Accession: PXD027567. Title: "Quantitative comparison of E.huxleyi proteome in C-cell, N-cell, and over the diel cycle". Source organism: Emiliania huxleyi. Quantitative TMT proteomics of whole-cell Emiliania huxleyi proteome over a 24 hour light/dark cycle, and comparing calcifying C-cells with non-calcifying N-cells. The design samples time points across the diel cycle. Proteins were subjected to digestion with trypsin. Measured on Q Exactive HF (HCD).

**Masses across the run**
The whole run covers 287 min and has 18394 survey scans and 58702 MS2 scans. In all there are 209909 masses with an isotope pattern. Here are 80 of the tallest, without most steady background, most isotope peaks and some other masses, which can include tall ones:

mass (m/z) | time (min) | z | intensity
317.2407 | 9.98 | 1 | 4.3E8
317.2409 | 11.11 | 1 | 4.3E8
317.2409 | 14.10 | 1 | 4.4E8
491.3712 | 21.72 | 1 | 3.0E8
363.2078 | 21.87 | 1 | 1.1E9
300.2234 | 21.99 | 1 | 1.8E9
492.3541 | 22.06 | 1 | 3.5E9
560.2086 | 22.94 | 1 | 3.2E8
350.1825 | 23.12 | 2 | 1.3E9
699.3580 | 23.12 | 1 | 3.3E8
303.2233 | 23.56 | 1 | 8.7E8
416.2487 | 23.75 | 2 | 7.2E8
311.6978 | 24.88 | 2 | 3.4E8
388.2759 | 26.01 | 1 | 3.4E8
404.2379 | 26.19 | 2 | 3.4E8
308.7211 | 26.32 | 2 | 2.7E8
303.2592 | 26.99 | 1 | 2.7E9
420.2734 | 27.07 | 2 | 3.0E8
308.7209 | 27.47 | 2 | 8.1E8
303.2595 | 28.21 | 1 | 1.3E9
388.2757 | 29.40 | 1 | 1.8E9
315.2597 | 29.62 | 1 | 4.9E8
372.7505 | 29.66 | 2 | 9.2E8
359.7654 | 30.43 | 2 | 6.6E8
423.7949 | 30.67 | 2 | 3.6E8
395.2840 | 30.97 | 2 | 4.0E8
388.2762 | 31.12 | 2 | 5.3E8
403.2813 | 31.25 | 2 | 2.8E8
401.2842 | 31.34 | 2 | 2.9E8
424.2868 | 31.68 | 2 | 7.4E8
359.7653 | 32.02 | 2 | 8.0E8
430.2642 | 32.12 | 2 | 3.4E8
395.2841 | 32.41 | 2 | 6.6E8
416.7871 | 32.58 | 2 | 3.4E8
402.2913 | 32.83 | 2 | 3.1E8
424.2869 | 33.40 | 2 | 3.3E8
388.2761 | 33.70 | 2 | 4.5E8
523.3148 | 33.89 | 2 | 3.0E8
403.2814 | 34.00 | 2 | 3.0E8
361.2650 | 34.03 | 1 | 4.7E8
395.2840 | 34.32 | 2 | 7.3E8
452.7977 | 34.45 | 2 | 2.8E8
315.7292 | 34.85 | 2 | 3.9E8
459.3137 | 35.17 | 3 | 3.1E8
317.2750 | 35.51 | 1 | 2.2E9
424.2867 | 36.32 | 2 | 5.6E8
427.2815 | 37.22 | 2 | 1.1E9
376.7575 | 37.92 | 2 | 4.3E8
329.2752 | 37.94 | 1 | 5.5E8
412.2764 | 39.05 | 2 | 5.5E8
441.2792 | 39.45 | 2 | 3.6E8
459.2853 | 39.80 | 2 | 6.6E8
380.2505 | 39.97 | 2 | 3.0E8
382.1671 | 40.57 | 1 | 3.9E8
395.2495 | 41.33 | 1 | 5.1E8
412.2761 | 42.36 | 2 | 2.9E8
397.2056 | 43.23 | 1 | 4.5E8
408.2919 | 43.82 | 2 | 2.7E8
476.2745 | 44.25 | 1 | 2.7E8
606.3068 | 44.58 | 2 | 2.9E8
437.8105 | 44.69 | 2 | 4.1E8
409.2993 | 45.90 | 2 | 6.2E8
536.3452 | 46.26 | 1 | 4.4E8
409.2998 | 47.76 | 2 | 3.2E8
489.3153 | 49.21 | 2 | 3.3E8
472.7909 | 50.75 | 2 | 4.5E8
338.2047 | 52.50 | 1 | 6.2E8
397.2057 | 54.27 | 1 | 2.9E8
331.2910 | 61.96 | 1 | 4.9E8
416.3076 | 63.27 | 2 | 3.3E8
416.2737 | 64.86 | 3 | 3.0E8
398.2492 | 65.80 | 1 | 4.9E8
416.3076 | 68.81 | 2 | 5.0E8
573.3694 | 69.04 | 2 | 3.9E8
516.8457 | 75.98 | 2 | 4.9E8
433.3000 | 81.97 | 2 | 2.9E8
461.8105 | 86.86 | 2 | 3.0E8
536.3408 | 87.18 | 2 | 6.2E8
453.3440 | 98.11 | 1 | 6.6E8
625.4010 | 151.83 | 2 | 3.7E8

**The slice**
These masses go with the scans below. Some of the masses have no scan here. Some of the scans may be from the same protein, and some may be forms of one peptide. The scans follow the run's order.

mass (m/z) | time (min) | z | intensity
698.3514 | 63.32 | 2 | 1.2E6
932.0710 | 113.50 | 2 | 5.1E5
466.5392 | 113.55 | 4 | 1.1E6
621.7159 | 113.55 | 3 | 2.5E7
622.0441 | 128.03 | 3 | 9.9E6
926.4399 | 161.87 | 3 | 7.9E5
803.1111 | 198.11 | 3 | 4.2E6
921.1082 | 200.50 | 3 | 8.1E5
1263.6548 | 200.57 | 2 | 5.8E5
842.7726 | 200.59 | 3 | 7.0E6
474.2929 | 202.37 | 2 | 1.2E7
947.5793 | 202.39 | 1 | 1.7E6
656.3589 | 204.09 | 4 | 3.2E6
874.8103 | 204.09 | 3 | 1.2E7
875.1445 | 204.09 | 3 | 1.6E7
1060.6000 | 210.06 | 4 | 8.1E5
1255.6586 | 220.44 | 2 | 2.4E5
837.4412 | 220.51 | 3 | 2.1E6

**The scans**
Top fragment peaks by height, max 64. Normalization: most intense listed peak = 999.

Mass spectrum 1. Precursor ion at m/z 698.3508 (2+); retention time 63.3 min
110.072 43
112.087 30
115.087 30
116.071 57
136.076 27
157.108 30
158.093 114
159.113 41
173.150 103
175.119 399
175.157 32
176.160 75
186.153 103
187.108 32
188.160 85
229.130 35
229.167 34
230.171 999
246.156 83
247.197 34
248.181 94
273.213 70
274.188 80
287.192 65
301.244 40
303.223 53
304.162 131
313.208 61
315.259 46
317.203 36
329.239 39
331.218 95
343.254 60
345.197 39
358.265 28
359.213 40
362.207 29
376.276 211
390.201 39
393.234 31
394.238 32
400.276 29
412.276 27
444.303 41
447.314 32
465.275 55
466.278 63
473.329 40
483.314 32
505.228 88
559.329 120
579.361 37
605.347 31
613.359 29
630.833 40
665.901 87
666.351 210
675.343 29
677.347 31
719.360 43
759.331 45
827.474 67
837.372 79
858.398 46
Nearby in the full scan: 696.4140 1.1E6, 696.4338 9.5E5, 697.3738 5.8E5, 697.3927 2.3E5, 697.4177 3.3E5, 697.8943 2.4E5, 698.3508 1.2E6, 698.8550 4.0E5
What it could be:
#1 (tmt)-TIDC(cam)MNSVAR - very high, 99%
Explained peaks:
m/z 112.087: imm. R-NH3
m/z 157.108: y1-H2O
m/z 158.093: y1-NH3
m/z 175.119: y1
m/z 229.130: y2-NH3
m/z 230.171: whole tag
m/z 246.156: y2
m/z 303.223: a1
m/z 331.218: b1
m/z 444.303: b2
m/z 559.329: b3
m/z 677.347: y6
m/z 719.360: b4
m/z 837.372: y7

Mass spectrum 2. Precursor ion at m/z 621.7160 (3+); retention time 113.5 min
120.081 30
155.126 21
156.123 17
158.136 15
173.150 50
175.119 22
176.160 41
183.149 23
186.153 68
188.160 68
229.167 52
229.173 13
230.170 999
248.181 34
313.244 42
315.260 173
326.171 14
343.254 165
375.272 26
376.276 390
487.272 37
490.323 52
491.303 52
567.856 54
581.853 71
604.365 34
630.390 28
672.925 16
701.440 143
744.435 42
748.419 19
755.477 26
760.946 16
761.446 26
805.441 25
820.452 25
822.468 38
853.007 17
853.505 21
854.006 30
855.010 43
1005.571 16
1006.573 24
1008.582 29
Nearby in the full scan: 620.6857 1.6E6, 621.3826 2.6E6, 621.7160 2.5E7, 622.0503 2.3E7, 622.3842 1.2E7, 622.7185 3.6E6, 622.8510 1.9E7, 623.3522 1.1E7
What it could be:
#1 (tmt)-IFNGSGK(tmt)PIDK(tmt) - very high, 99%
Explained peaks:
m/z 120.081: imm. F
m/z 230.170: whole tag
m/z 315.260: a1
m/z 326.171: internal PID
m/z 343.254: b1
m/z 376.276: y1
m/z 490.323: b2
m/z 491.303: y2
m/z 581.853: b7²⁺
m/z 604.365: b3
m/z 701.440: y4
m/z 744.435: b10²⁺
m/z 748.419: b5
m/z 760.946: y10²⁺
m/z 761.446: y10²⁺+i
m/z 805.441: b6

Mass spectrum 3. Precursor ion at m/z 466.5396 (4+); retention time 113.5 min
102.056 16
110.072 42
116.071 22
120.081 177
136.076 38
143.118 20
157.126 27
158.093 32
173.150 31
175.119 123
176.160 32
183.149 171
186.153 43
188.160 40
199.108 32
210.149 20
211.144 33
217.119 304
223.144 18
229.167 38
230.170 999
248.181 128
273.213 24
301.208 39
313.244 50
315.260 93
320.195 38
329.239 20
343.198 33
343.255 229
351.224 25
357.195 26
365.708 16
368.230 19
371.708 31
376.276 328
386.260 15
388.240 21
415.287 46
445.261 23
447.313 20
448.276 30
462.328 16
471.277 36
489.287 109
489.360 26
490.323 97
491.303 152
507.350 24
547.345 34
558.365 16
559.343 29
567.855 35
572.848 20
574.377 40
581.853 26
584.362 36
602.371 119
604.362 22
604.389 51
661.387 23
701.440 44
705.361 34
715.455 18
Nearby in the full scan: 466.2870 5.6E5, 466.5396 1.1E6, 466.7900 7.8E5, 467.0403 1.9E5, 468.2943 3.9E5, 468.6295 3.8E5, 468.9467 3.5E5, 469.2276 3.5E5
The same neutral mass as scan 2, at another charge and at about the same time. Shared peaks include that scan's b1, b2, b3, b7²⁺, y1, y2 and y4.
What it could be:
#1 (tmt)-IFNGSGK(tmt)PIDK(tmt) - very high, 99%
Explained peaks:
m/z 120.081: imm. F
m/z 230.170: whole tag
m/z 315.260: a1
m/z 343.255: b1
m/z 351.224: y4²⁺
m/z 376.276: y1
m/z 462.328: a2
m/z 490.323: b2
m/z 491.303: y2
m/z 558.365: y6²⁺
m/z 559.343: internal GSGK(tmt)
m/z 572.848: b7-H2O²⁺
m/z 581.853: b7²⁺
m/z 604.362: b3
m/z 604.389: y3
m/z 661.387: b4
m/z 701.440: y4

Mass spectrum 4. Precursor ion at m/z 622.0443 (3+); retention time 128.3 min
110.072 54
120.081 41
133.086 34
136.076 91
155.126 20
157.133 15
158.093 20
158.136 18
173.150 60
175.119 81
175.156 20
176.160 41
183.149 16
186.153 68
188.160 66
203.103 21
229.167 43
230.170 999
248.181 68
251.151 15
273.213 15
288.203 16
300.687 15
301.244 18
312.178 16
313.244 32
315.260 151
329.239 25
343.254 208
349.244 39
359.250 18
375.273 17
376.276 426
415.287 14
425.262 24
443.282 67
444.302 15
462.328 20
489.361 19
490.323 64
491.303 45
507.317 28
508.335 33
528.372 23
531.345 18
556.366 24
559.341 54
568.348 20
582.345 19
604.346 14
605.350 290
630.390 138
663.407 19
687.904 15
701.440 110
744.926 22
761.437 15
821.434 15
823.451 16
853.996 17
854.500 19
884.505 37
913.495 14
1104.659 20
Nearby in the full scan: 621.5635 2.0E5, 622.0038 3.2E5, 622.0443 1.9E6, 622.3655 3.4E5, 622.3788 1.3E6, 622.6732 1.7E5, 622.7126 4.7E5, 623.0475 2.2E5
Relative to scan 3, the neutral mass is about 0.98 Da heavier. Recurring here: that scan's b1, b2, y1, y2 and y4. Shifted by that mass, divided by the ion's charge: scan 3's b3 to 605.350, b7²⁺ to 582.345.
What it could be:
#1 (tmt)-IFN(deam)GSGK(tmt)PIDK(tmt) - very high, 99%
Explained peaks:
m/z 120.081: imm. F
m/z 230.170: whole tag
m/z 315.260: a1
m/z 343.254: b1
m/z 359.250: y1-NH3
m/z 376.276: y1
m/z 462.328: a2
m/z 490.323: b2
m/z 491.303: y2
m/z 559.341: internal GSGK(tmt)
m/z 582.345: b7²⁺
m/z 605.350: b3
m/z 630.390: y8²⁺
m/z 687.904: y9²⁺
m/z 701.440: y4
m/z 744.926: b10²⁺
m/z 761.437: y10²⁺

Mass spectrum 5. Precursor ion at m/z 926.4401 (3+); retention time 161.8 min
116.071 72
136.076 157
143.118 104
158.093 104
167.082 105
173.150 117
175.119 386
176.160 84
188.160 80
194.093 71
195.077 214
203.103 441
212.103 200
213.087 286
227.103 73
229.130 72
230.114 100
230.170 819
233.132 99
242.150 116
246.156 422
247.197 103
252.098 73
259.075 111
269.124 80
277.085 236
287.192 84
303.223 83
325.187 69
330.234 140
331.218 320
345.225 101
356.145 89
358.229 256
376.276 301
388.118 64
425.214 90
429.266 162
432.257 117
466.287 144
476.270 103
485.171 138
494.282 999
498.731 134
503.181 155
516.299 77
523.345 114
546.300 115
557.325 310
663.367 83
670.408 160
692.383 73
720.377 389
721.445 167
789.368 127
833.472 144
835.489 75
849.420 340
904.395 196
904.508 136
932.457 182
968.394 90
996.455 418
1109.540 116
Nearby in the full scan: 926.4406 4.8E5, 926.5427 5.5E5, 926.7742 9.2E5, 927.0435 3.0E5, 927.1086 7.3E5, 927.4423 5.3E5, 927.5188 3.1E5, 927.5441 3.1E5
Relative to scan 1, the neutral mass is about 1381.61 Da heavier. The peaks in common include scan 1's b1, y1 and y2.
What it could be:
#1 (tmt)-TYPEEM(ox)IQTGISTIDC(cam)M(ox)NSVAR - very high, 99%
Explained peaks:
m/z 136.076: imm. Y
m/z 158.093: y1-NH3
m/z 175.119: y1
m/z 229.130: y2-NH3
m/z 230.170: whole tag
m/z 246.156: y2
m/z 303.223: a1
m/z 331.218: b1
m/z 345.225: y3
m/z 356.145: internal PEE
m/z 432.257: y4
m/z 466.287: a2
m/z 476.270: b2-H2O
m/z 494.282: b2
m/z 503.181: internal PEEM(ox)
m/z 546.300: y5
m/z 692.383: a4
m/z 720.377: b4
m/z 789.368: y7-CH4SO
m/z 849.420: b5
m/z 904.395: y8-CH4SO
m/z 932.457: b6-CH4SO
m/z 968.394: y8
m/z 996.455: b6
m/z 1109.540: b7
Further peaks fit a co-eluting peptide: (tmt)-QAQLYAINPTFK(tmt) (2+, m/z 926.54): y1 376.276, b2 429.266, y2 523.345, b3 557.325, b4 670.408, y4 721.445, b5 833.472, y5 835.489, b6 904.508

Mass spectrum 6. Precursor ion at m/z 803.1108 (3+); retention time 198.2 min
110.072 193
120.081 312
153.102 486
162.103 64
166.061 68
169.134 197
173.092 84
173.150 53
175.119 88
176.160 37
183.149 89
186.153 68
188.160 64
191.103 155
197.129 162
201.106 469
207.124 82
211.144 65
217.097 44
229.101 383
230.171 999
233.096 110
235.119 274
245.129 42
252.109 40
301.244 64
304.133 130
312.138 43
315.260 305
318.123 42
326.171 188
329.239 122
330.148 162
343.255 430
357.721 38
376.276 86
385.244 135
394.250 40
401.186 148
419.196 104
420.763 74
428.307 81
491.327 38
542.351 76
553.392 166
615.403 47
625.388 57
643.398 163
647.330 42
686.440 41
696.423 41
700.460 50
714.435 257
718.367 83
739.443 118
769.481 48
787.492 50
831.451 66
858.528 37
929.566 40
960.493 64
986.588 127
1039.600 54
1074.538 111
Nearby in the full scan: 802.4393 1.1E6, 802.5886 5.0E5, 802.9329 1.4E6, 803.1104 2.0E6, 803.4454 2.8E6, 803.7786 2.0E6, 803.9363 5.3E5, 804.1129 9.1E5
What it could be:
#1 (tmt)-IPLFSAAGLPHNEIAAQIC(cam)R - very high, 99%
Explained peaks:
m/z 110.072: imm. H
m/z 120.081: imm. F
m/z 175.119: y1
m/z 230.171: whole tag
m/z 315.260: a1
m/z 318.123: y2-NH3
m/z 343.255: b1
m/z 553.392: b3
m/z 647.330: y5
m/z 700.460: b4
m/z 718.367: y6
m/z 769.481: b5-H2O
m/z 787.492: b5
m/z 831.451: y7
m/z 858.528: b6
m/z 929.566: b7
m/z 960.493: y8
m/z 986.588: b8
m/z 1074.538: y9

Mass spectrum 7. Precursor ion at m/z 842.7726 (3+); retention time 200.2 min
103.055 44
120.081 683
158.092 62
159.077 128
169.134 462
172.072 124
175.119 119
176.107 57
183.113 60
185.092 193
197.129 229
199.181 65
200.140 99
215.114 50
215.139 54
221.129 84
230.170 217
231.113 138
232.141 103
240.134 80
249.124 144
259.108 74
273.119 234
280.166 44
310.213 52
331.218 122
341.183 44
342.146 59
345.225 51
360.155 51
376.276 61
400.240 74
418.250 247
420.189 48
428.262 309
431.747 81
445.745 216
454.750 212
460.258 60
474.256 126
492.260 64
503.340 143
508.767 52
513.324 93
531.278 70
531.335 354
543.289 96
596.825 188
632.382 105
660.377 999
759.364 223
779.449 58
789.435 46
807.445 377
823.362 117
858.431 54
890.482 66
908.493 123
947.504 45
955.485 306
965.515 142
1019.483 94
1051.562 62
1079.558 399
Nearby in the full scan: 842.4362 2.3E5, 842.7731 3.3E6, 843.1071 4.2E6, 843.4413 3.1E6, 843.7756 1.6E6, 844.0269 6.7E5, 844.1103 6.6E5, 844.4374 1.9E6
What it could be:
#1 (tmt)-TSIEFTGNILTTPVSEDM(ox)LGR - very high, 99%
Explained peaks:
m/z 120.081: imm. F
m/z 158.092: y1-NH3
m/z 159.077: internal TG
m/z 169.134: internal PV-CO
m/z 172.072: internal GN
m/z 175.119: y1
m/z 197.129: internal PV
m/z 215.114: y2-NH3
m/z 215.139: internal LT
m/z 221.129: internal FT-CO
m/z 230.170: whole tag
m/z 231.113: internal FT-H2O
m/z 232.141: y2
m/z 249.124: internal FT
m/z 273.119: internal TGN
m/z 331.218: b1
m/z 345.225: y3
m/z 360.155: y6-NH3²⁺
m/z 400.240: b2-H2O
m/z 418.250: b2
m/z 420.189: internal FTGN
m/z 428.262: y4-CH4SO
m/z 492.260: y4
m/z 503.340: a3
m/z 513.324: b3-H2O
m/z 531.335: b3
m/z 543.289: y5-CH4SO
m/z 632.382: a4
m/z 660.377: b4
m/z 759.364: y7-CH4SO
m/z 779.449: a5
m/z 789.435: b5-H2O
m/z 807.445: b5
m/z 823.362: y7
m/z 858.431: y8-CH4SO
m/z 890.482: b6-H2O
m/z 908.493: b6
m/z 947.504: b7-H2O
m/z 955.485: y9-CH4SO
m/z 965.515: b7
m/z 1019.483: y9
m/z 1051.562: a8
m/z 1079.558: b8

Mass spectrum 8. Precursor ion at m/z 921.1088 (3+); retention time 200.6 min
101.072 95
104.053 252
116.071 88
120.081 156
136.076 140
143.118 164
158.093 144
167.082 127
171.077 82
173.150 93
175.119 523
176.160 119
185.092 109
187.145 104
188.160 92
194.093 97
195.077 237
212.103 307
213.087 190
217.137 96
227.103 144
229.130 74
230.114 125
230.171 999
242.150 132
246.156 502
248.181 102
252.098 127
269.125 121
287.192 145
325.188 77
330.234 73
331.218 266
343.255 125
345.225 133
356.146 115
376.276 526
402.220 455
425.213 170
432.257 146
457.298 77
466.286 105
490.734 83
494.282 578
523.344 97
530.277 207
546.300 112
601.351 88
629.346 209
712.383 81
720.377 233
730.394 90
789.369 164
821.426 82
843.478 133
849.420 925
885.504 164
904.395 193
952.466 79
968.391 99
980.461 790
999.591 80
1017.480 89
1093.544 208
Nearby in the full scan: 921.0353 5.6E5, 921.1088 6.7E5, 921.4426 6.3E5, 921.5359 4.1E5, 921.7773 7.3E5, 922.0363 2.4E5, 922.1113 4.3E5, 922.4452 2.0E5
Against scan 5, this peptide measures about 15.99 Da lighter. The peaks in common include that scan's b4, b5, y1, y2, y3, y4, y5 and y8. Shifted by that mass: that scan's b6 to 980.461, b7 to 1093.544.
What it could be:
#1 (tmt)-TYPEEMIQTGISTIDC(cam)M(ox)NSVAR - very high, 99%
Explained peaks:
m/z 101.072: imm. Q
m/z 104.053: imm. M
m/z 136.076: imm. Y
m/z 158.093: y1-NH3
m/z 175.119: y1
m/z 212.103: internal QT-H2O
m/z 227.103: internal PE
m/z 229.130: y2-NH3
m/z 230.114: internal QT
m/z 230.171: whole tag
m/z 242.150: internal IQ
m/z 246.156: y2
m/z 331.218: b1
m/z 345.225: y3
m/z 356.146: internal PEE
m/z 432.257: y4
m/z 466.286: a2
m/z 494.282: b2
m/z 546.300: y5
m/z 720.377: b4
m/z 789.369: y7-CH4SO
m/z 821.426: a5
m/z 849.420: b5
m/z 904.395: y8-CH4SO
m/z 952.466: a6
m/z 968.391: y8
m/z 980.461: b6
m/z 1017.480: y9-CH4SO
m/z 1093.544: b7

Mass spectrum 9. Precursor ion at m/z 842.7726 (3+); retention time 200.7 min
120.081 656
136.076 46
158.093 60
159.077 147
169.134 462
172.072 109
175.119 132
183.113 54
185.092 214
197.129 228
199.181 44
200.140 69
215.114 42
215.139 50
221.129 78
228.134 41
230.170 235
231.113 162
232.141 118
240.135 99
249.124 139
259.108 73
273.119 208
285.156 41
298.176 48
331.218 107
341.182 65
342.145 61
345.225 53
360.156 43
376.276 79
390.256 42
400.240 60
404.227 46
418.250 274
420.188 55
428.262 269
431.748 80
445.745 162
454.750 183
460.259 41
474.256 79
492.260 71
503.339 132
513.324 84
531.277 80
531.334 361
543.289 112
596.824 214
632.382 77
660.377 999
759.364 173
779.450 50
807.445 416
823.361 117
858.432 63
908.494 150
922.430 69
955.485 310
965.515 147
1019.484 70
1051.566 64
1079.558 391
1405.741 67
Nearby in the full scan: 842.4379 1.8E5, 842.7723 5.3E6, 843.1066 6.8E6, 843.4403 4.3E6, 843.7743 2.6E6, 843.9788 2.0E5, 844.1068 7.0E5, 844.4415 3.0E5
Same precursor as scan 7. The peaks in common include that scan's b7, b8, y1, y2, y3, y4, y7 and y9.
What it could be:
#1 (tmt)-TSIEFTGNILTTPVSEDM(ox)LGR - very high, 99%
Explained peaks:
m/z 120.081: imm. F
m/z 158.093: y1-NH3
m/z 159.077: internal TG
m/z 169.134: internal PV-CO
m/z 172.072: internal GN
m/z 175.119: y1
m/z 197.129: internal PV
m/z 200.140: internal NI-CO
m/z 215.114: y2-NH3
m/z 215.139: internal LT
m/z 221.129: internal FT-CO
m/z 228.134: internal NI
m/z 230.170: whole tag
m/z 231.113: internal FT-H2O
m/z 232.141: y2
m/z 249.124: internal FT
m/z 273.119: internal TGN
m/z 285.156: internal GNI
m/z 298.176: internal TPV
m/z 331.218: b1
m/z 345.225: y3
m/z 360.156: y6-NH3²⁺
m/z 390.256: a2
m/z 400.240: b2-H2O
m/z 418.250: b2
m/z 420.188: internal FTGN
m/z 428.262: y4-CH4SO
m/z 492.260: y4
m/z 503.339: a3
m/z 513.324: b3-H2O
m/z 531.334: b3
m/z 543.289: y5-CH4SO
m/z 632.382: a4
m/z 660.377: b4
m/z 759.364: y7-CH4SO
m/z 779.450: a5
m/z 807.445: b5
m/z 823.361: y7
m/z 858.432: y8-CH4SO
m/z 908.494: b6
m/z 922.430: y8
m/z 955.485: y9-CH4SO
m/z 965.515: b7
m/z 1019.484: y9
m/z 1051.566: a8
m/z 1079.558: b8

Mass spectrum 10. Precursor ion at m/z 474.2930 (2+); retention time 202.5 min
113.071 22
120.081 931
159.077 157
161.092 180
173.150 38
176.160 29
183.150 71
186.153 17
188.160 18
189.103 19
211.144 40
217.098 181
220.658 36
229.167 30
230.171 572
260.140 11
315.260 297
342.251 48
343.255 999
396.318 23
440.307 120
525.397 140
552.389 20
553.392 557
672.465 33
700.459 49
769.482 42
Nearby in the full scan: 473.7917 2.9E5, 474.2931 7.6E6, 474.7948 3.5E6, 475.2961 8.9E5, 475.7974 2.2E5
Compared with scan 6, this peptide measures about 1459.74 Da lighter. The peaks in common include that scan's b1, b3 and b4.
What it could be:
#1 (tmt)-IPLFSAA - high, 95%
Explained peaks:
m/z 120.081: imm. F
m/z 159.077: internal SA
m/z 161.092: y2
m/z 183.150: internal PL-CO
m/z 211.144: internal PL
m/z 230.171: whole tag
m/z 315.260: a1
m/z 343.255: b1
m/z 440.307: b2
m/z 525.397: a3
m/z 553.392: b3
m/z 672.465: a4
m/z 700.459: b4
m/z 769.482: b5-H2O

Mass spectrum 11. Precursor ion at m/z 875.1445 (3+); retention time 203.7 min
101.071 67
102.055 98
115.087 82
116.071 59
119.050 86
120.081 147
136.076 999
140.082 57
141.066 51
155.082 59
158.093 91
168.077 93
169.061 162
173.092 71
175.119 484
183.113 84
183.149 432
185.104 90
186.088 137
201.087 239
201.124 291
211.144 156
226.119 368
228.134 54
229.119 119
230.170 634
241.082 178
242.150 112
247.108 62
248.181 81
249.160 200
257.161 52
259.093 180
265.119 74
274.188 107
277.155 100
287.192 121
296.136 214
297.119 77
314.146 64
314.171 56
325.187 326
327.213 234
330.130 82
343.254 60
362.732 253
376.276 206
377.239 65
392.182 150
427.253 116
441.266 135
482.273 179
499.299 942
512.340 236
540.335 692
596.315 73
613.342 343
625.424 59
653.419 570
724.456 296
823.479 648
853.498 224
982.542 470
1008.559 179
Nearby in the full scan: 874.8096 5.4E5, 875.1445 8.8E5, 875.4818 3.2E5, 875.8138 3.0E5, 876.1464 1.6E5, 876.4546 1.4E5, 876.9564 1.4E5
What it could be:
#1 (tmt)-GPGVLAEEYLDIQGQPINPQVR via the M+1 peak - very high, 99%
Explained peaks:
m/z 101.071: imm. Q
m/z 102.055: imm. E
m/z 136.076: imm. Y
m/z 155.082: internal PG
m/z 158.093: y1-NH3
m/z 173.092: internal AE-CO
m/z 175.119: y1
m/z 183.149: internal PI-CO
m/z 186.088: internal QG
m/z 201.087: internal AE
m/z 201.124: internal LD-CO
m/z 211.144: internal PI
m/z 226.119: internal QP
m/z 228.134: internal IN
m/z 229.119: internal LD
m/z 230.170: whole tag
m/z 241.082: internal EE-H2O
m/z 242.150: internal IQ
m/z 249.160: internal YL-CO
m/z 257.161: y2-NH3
m/z 259.093: internal EE
m/z 274.188: y2
m/z 277.155: internal YL
m/z 287.192: b1
m/z 314.146: internal QGQ
m/z 314.171: internal LAE
m/z 325.187: internal PIN
m/z 330.130: internal AEE
m/z 392.182: internal YLD
m/z 441.266: b3
m/z 482.273: y4-NH3
m/z 499.299: y4
m/z 512.340: a4
m/z 540.335: b4
m/z 596.315: y5-NH3
m/z 613.342: y5
m/z 625.424: a5
m/z 653.419: b5
m/z 724.456: b6
m/z 823.479: y7
m/z 853.498: b7
m/z 982.542: b8
m/z 1008.559: y9

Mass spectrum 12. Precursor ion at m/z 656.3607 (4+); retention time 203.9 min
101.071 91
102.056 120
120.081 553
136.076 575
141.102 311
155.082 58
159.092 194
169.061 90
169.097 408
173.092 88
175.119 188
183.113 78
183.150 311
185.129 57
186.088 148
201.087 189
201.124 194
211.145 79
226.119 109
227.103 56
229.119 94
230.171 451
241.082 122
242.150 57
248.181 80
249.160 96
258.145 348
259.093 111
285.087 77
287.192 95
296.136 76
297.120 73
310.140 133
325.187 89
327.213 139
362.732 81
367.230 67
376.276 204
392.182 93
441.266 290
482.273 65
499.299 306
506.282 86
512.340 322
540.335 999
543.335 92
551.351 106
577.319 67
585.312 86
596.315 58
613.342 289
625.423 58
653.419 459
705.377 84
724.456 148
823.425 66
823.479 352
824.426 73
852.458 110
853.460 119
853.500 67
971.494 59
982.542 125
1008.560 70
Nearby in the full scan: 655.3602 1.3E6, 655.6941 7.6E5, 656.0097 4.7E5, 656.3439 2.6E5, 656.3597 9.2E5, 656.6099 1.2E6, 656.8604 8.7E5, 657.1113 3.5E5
What it could be:
#1 (tmt)-GPGVLAEEYLDIQGQPINPQVR - very high, 99%
Explained peaks:
m/z 101.071: imm. Q
m/z 102.056: imm. E
m/z 136.076: imm. Y
m/z 175.119: y1
m/z 230.171: whole tag
m/z 287.192: b1
m/z 325.187: internal PIN
m/z 392.182: internal YLD
m/z 441.266: b3
m/z 482.273: y4-NH3
m/z 499.299: y4
m/z 512.340: a4
m/z 540.335: b4
m/z 596.315: y5-NH3
m/z 613.342: y5
m/z 625.423: a5
m/z 653.419: b5
m/z 724.456: b6
m/z 823.479: y7
m/z 853.500: b7
m/z 982.542: b8
m/z 1008.560: y9

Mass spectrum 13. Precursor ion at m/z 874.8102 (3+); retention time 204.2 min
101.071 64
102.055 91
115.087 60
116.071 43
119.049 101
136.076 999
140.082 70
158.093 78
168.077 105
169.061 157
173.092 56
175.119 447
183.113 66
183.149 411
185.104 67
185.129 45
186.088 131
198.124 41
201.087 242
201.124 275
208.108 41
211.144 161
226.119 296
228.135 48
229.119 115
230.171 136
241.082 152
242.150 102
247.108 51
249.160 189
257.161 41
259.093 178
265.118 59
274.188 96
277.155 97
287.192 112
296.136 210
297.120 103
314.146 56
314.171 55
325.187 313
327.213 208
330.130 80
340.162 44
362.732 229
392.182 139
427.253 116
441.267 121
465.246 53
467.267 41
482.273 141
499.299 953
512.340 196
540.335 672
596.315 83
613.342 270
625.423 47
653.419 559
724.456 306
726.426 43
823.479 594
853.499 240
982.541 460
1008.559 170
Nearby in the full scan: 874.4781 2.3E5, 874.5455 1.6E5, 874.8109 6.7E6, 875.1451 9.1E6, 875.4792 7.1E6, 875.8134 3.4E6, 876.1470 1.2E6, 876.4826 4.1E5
The same neutral mass as scan 12, at another charge and at about the same time. Recurring here: that scan's b6, b7, b8, y1, y4, y5, y7 and y9.
What it could be:
#1 (tmt)-GPGVLAEEYLDIQGQPINPQVR - very high, 99%
Explained peaks:
m/z 101.071: imm. Q
m/z 102.055: imm. E
m/z 136.076: imm. Y
m/z 158.093: y1-NH3
m/z 173.092: internal AE-CO
m/z 175.119: y1
m/z 183.149: internal PI-CO
m/z 185.129: internal LA
m/z 186.088: internal QG
m/z 198.124: internal QP-CO
m/z 201.087: internal AE
m/z 201.124: internal LD-CO
m/z 211.144: internal PI
m/z 226.119: internal QP
m/z 228.135: internal IN
m/z 229.119: internal LD
m/z 230.171: whole tag
m/z 241.082: internal EE-H2O
m/z 242.150: internal IQ
m/z 249.160: internal YL-CO
m/z 257.161: y2-NH3
m/z 259.093: internal EE
m/z 274.188: y2
m/z 277.155: internal YL
m/z 287.192: b1
m/z 314.146: internal QGQ
m/z 314.171: internal LAE
m/z 325.187: internal PIN
m/z 330.130: internal AEE
m/z 340.162: internal NPQ
m/z 392.182: internal YLD
m/z 441.267: b3
m/z 482.273: y4-NH3
m/z 499.299: y4
m/z 512.340: a4
m/z 540.335: b4
m/z 596.315: y5-NH3
m/z 613.342: y5
m/z 625.423: a5
m/z 653.419: b5
m/z 724.456: b6
m/z 726.426: y6
m/z 823.479: y7
m/z 853.499: b7
m/z 982.541: b8
m/z 1008.559: y9

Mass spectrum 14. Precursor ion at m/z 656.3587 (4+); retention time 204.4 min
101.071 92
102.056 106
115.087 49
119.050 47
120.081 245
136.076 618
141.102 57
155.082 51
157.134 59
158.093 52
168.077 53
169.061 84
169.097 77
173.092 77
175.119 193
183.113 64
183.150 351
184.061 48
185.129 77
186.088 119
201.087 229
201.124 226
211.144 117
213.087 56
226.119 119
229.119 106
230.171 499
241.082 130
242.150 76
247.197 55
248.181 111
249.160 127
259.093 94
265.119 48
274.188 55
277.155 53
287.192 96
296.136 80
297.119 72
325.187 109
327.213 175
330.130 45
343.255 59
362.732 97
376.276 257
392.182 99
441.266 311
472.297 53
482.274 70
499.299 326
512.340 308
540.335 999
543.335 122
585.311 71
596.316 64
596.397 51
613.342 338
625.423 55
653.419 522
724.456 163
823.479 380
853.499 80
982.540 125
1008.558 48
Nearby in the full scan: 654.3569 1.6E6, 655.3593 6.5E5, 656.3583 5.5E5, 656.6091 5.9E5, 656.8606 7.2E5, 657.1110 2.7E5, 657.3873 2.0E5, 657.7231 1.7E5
Same neutral mass as scan 13, in a different charge state and at about the same time. The peaks in common include scan 13's b7, b8, y1, y2, y4, y5, y7 and y9.
What it could be:
#1 (tmt)-GPGVLAEEYLDIQGQPINPQVR - very high, 99%
Explained peaks:
m/z 101.071: imm. Q
m/z 102.056: imm. E
m/z 136.076: imm. Y
m/z 155.082: internal PG
m/z 157.134: internal LA-CO
m/z 158.093: y1-NH3
m/z 173.092: internal AE-CO
m/z 175.119: y1
m/z 183.150: internal PI-CO
m/z 185.129: internal LA
m/z 186.088: internal QG
m/z 201.087: internal AE
m/z 201.124: internal LD-CO
m/z 211.144: internal PI
m/z 226.119: internal QP
m/z 229.119: internal LD
m/z 230.171: whole tag
m/z 241.082: internal EE-H2O
m/z 242.150: internal IQ
m/z 249.160: internal YL-CO
m/z 259.093: internal EE
m/z 274.188: y2
m/z 277.155: internal YL
m/z 287.192: b1
m/z 325.187: internal PIN
m/z 330.130: internal AEE
m/z 392.182: internal YLD
m/z 441.266: b3
m/z 482.274: y4-NH3
m/z 499.299: y4
m/z 512.340: a4
m/z 540.335: b4
m/z 596.316: y5-NH3
m/z 613.342: y5
m/z 625.423: a5
m/z 653.419: b5
m/z 724.456: b6
m/z 823.479: y7
m/z 853.499: b7
m/z 982.540: b8
m/z 1008.558: y9

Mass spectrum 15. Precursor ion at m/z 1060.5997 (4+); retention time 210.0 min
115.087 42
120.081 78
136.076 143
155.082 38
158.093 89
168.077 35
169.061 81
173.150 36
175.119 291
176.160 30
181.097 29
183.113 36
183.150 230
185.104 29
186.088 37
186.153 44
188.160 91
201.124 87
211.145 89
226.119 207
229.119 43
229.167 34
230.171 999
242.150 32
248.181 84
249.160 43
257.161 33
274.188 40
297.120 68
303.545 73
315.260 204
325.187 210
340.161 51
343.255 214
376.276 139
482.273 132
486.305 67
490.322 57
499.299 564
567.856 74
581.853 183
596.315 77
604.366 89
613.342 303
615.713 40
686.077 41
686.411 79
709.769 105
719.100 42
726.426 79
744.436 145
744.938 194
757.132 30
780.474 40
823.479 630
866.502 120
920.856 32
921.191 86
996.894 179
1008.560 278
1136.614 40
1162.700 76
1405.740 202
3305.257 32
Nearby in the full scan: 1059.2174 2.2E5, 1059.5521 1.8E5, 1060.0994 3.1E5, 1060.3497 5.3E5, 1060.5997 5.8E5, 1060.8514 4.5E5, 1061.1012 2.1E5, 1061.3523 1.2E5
What it could be:
#1 (tmt)-IFNGSGK(tmt)PIDK(tmt)GPGVLAEEYLDIQGQPINPQVR via the M+2 peak - very high, 99%
Explained peaks:
m/z 120.081: imm. F
m/z 136.076: imm. Y
m/z 155.082: internal GP
m/z 158.093: y1-NH3
m/z 175.119: y1
m/z 183.150: internal PI-CO
m/z 186.088: internal QG
m/z 201.124: internal ID-CO
m/z 211.145: internal PI
m/z 226.119: internal QP
m/z 229.119: internal ID
m/z 230.171: whole tag
m/z 242.150: internal IQ
m/z 257.161: y2-NH3
m/z 274.188: y2
m/z 315.260: a1
m/z 325.187: internal PIN
m/z 340.161: internal NPQ
m/z 343.255: b1
m/z 482.273: y4-NH3
m/z 490.322: b2
m/z 499.299: y4
m/z 581.853: b7²⁺
m/z 596.315: y5-NH3
m/z 604.366: b3
m/z 613.342: y5
m/z 615.713: b11³⁺
m/z 686.077: b14³⁺
m/z 686.411: b14³⁺+i
m/z 719.100: b15³⁺
m/z 726.426: y6
m/z 744.436: b10²⁺
m/z 744.938: b10²⁺+i
m/z 780.474: b17³⁺
m/z 823.479: y7
m/z 866.502: b19³⁺
m/z 920.856: b20³⁺
m/z 921.191: b20³⁺+i
m/z 996.894: b22³⁺
m/z 1008.560: y9
m/z 1136.614: y10
m/z 1162.700: b7

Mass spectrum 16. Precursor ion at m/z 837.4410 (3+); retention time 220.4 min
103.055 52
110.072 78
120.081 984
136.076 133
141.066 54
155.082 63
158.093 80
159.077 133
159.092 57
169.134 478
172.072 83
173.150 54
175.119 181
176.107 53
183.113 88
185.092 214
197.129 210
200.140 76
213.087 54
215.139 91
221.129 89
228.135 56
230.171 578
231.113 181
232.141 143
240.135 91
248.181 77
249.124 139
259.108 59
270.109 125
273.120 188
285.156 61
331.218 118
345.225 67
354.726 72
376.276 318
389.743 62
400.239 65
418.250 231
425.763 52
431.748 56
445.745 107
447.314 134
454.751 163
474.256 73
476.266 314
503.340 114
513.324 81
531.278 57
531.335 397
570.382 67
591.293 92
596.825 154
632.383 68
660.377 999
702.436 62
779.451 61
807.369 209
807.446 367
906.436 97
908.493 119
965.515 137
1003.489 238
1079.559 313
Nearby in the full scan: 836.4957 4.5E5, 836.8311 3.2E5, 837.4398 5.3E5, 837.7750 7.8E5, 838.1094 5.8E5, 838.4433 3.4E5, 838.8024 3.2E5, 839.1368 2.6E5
Relative to scan 7, the neutral mass is about 15.99 Da lighter. The peaks in common include that scan's b4, b5, b6, b7, b8, y1, y2 and y3. Moved by the same mass: scan 7's y4 to 476.266, y7 to 807.369, y9 to 1003.489.
What it could be:
#1 (tmt)-TSIEFTGNILTTPVSEDMLGR - very high, 99%
Explained peaks:
m/z 120.081: imm. F
m/z 141.066: internal TG-H2O
m/z 158.093: y1-NH3
m/z 159.077: internal TG
m/z 169.134: internal PV-CO
m/z 172.072: internal GN
m/z 175.119: y1
m/z 197.129: internal PV
m/z 200.140: internal NI-CO
m/z 215.139: internal LT
m/z 221.129: internal FT-CO
m/z 228.135: internal NI
m/z 230.171: whole tag
m/z 231.113: internal FT-H2O
m/z 232.141: y2
m/z 249.124: internal FT
m/z 273.120: internal TGN
m/z 285.156: internal GNI
m/z 331.218: b1
m/z 345.225: y3
m/z 400.239: b2-H2O
m/z 418.250: b2
m/z 476.266: y4
m/z 503.340: a3
m/z 513.324: b3-H2O
m/z 531.335: b3
m/z 591.293: y5
m/z 632.383: a4
m/z 660.377: b4
m/z 779.451: a5
m/z 807.369: y7
m/z 807.446: b5
m/z 906.436: y8
m/z 908.493: b6
m/z 965.515: b7
m/z 1003.489: y9
m/z 1079.559: b8

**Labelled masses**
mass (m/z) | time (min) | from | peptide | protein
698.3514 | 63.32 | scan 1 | (tmt)-TIDC(cam)MNSVAR | ATPVB
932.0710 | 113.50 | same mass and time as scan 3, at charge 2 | (tmt)-IFNGSGK(tmt)PIDK(tmt) | ATPVB
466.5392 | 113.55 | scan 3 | (tmt)-IFNGSGK(tmt)PIDK(tmt) | ATPVB
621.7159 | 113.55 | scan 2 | (tmt)-IFNGSGK(tmt)PIDK(tmt) | ATPVB
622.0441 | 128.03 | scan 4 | (tmt)-IFN(deam)GSGK(tmt)PIDK(tmt) | ATPVB
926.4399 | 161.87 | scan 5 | (tmt)-TYPEEM(ox)IQTGISTIDC(cam)M(ox)NSVAR | ATPVB
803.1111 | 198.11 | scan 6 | (tmt)-IPLFSAAGLPHNEIAAQIC(cam)R | ATPVB
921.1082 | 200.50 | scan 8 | (tmt)-TYPEEMIQTGISTIDC(cam)M(ox)NSVAR | ATPVB
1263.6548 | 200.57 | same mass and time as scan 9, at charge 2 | (tmt)-TSIEFTGNILTTPVSEDM(ox)LGR | ATPVB
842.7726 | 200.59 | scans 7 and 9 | (tmt)-TSIEFTGNILTTPVSEDM(ox)LGR | ATPVB
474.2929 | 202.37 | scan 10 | (tmt)-IPLFSAA | ATPVB
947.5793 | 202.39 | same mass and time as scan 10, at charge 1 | (tmt)-IPLFSAA | ATPVB
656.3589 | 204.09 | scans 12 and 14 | (tmt)-GPGVLAEEYLDIQGQPINPQVR | ATPVB
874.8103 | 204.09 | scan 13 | (tmt)-GPGVLAEEYLDIQGQPINPQVR | ATPVB
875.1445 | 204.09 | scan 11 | (tmt)-GPGVLAEEYLDIQGQPINPQVR via the M+1 peak | ATPVB
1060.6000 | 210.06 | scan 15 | (tmt)-IFNGSGK(tmt)PIDK(tmt)GPGVLAEEYLDIQGQPINPQVR via the M+2 peak | ATPVB
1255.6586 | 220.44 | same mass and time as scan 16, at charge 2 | (tmt)-TSIEFTGNILTTPVSEDMLGR | ATPVB
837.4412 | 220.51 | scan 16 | (tmt)-TSIEFTGNILTTPVSEDMLGR | ATPVB

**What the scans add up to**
- Scans 1, 2, 3, 4, 5, 6, 7, 8, 9, 10, 11, 12, 13, 14, 15 and 16: 8 peptides of Vacuolar proton pump subunit B (ATPVB, R1ESF0). These scans cover residues 84-159 and 163-182 of its 484 residues.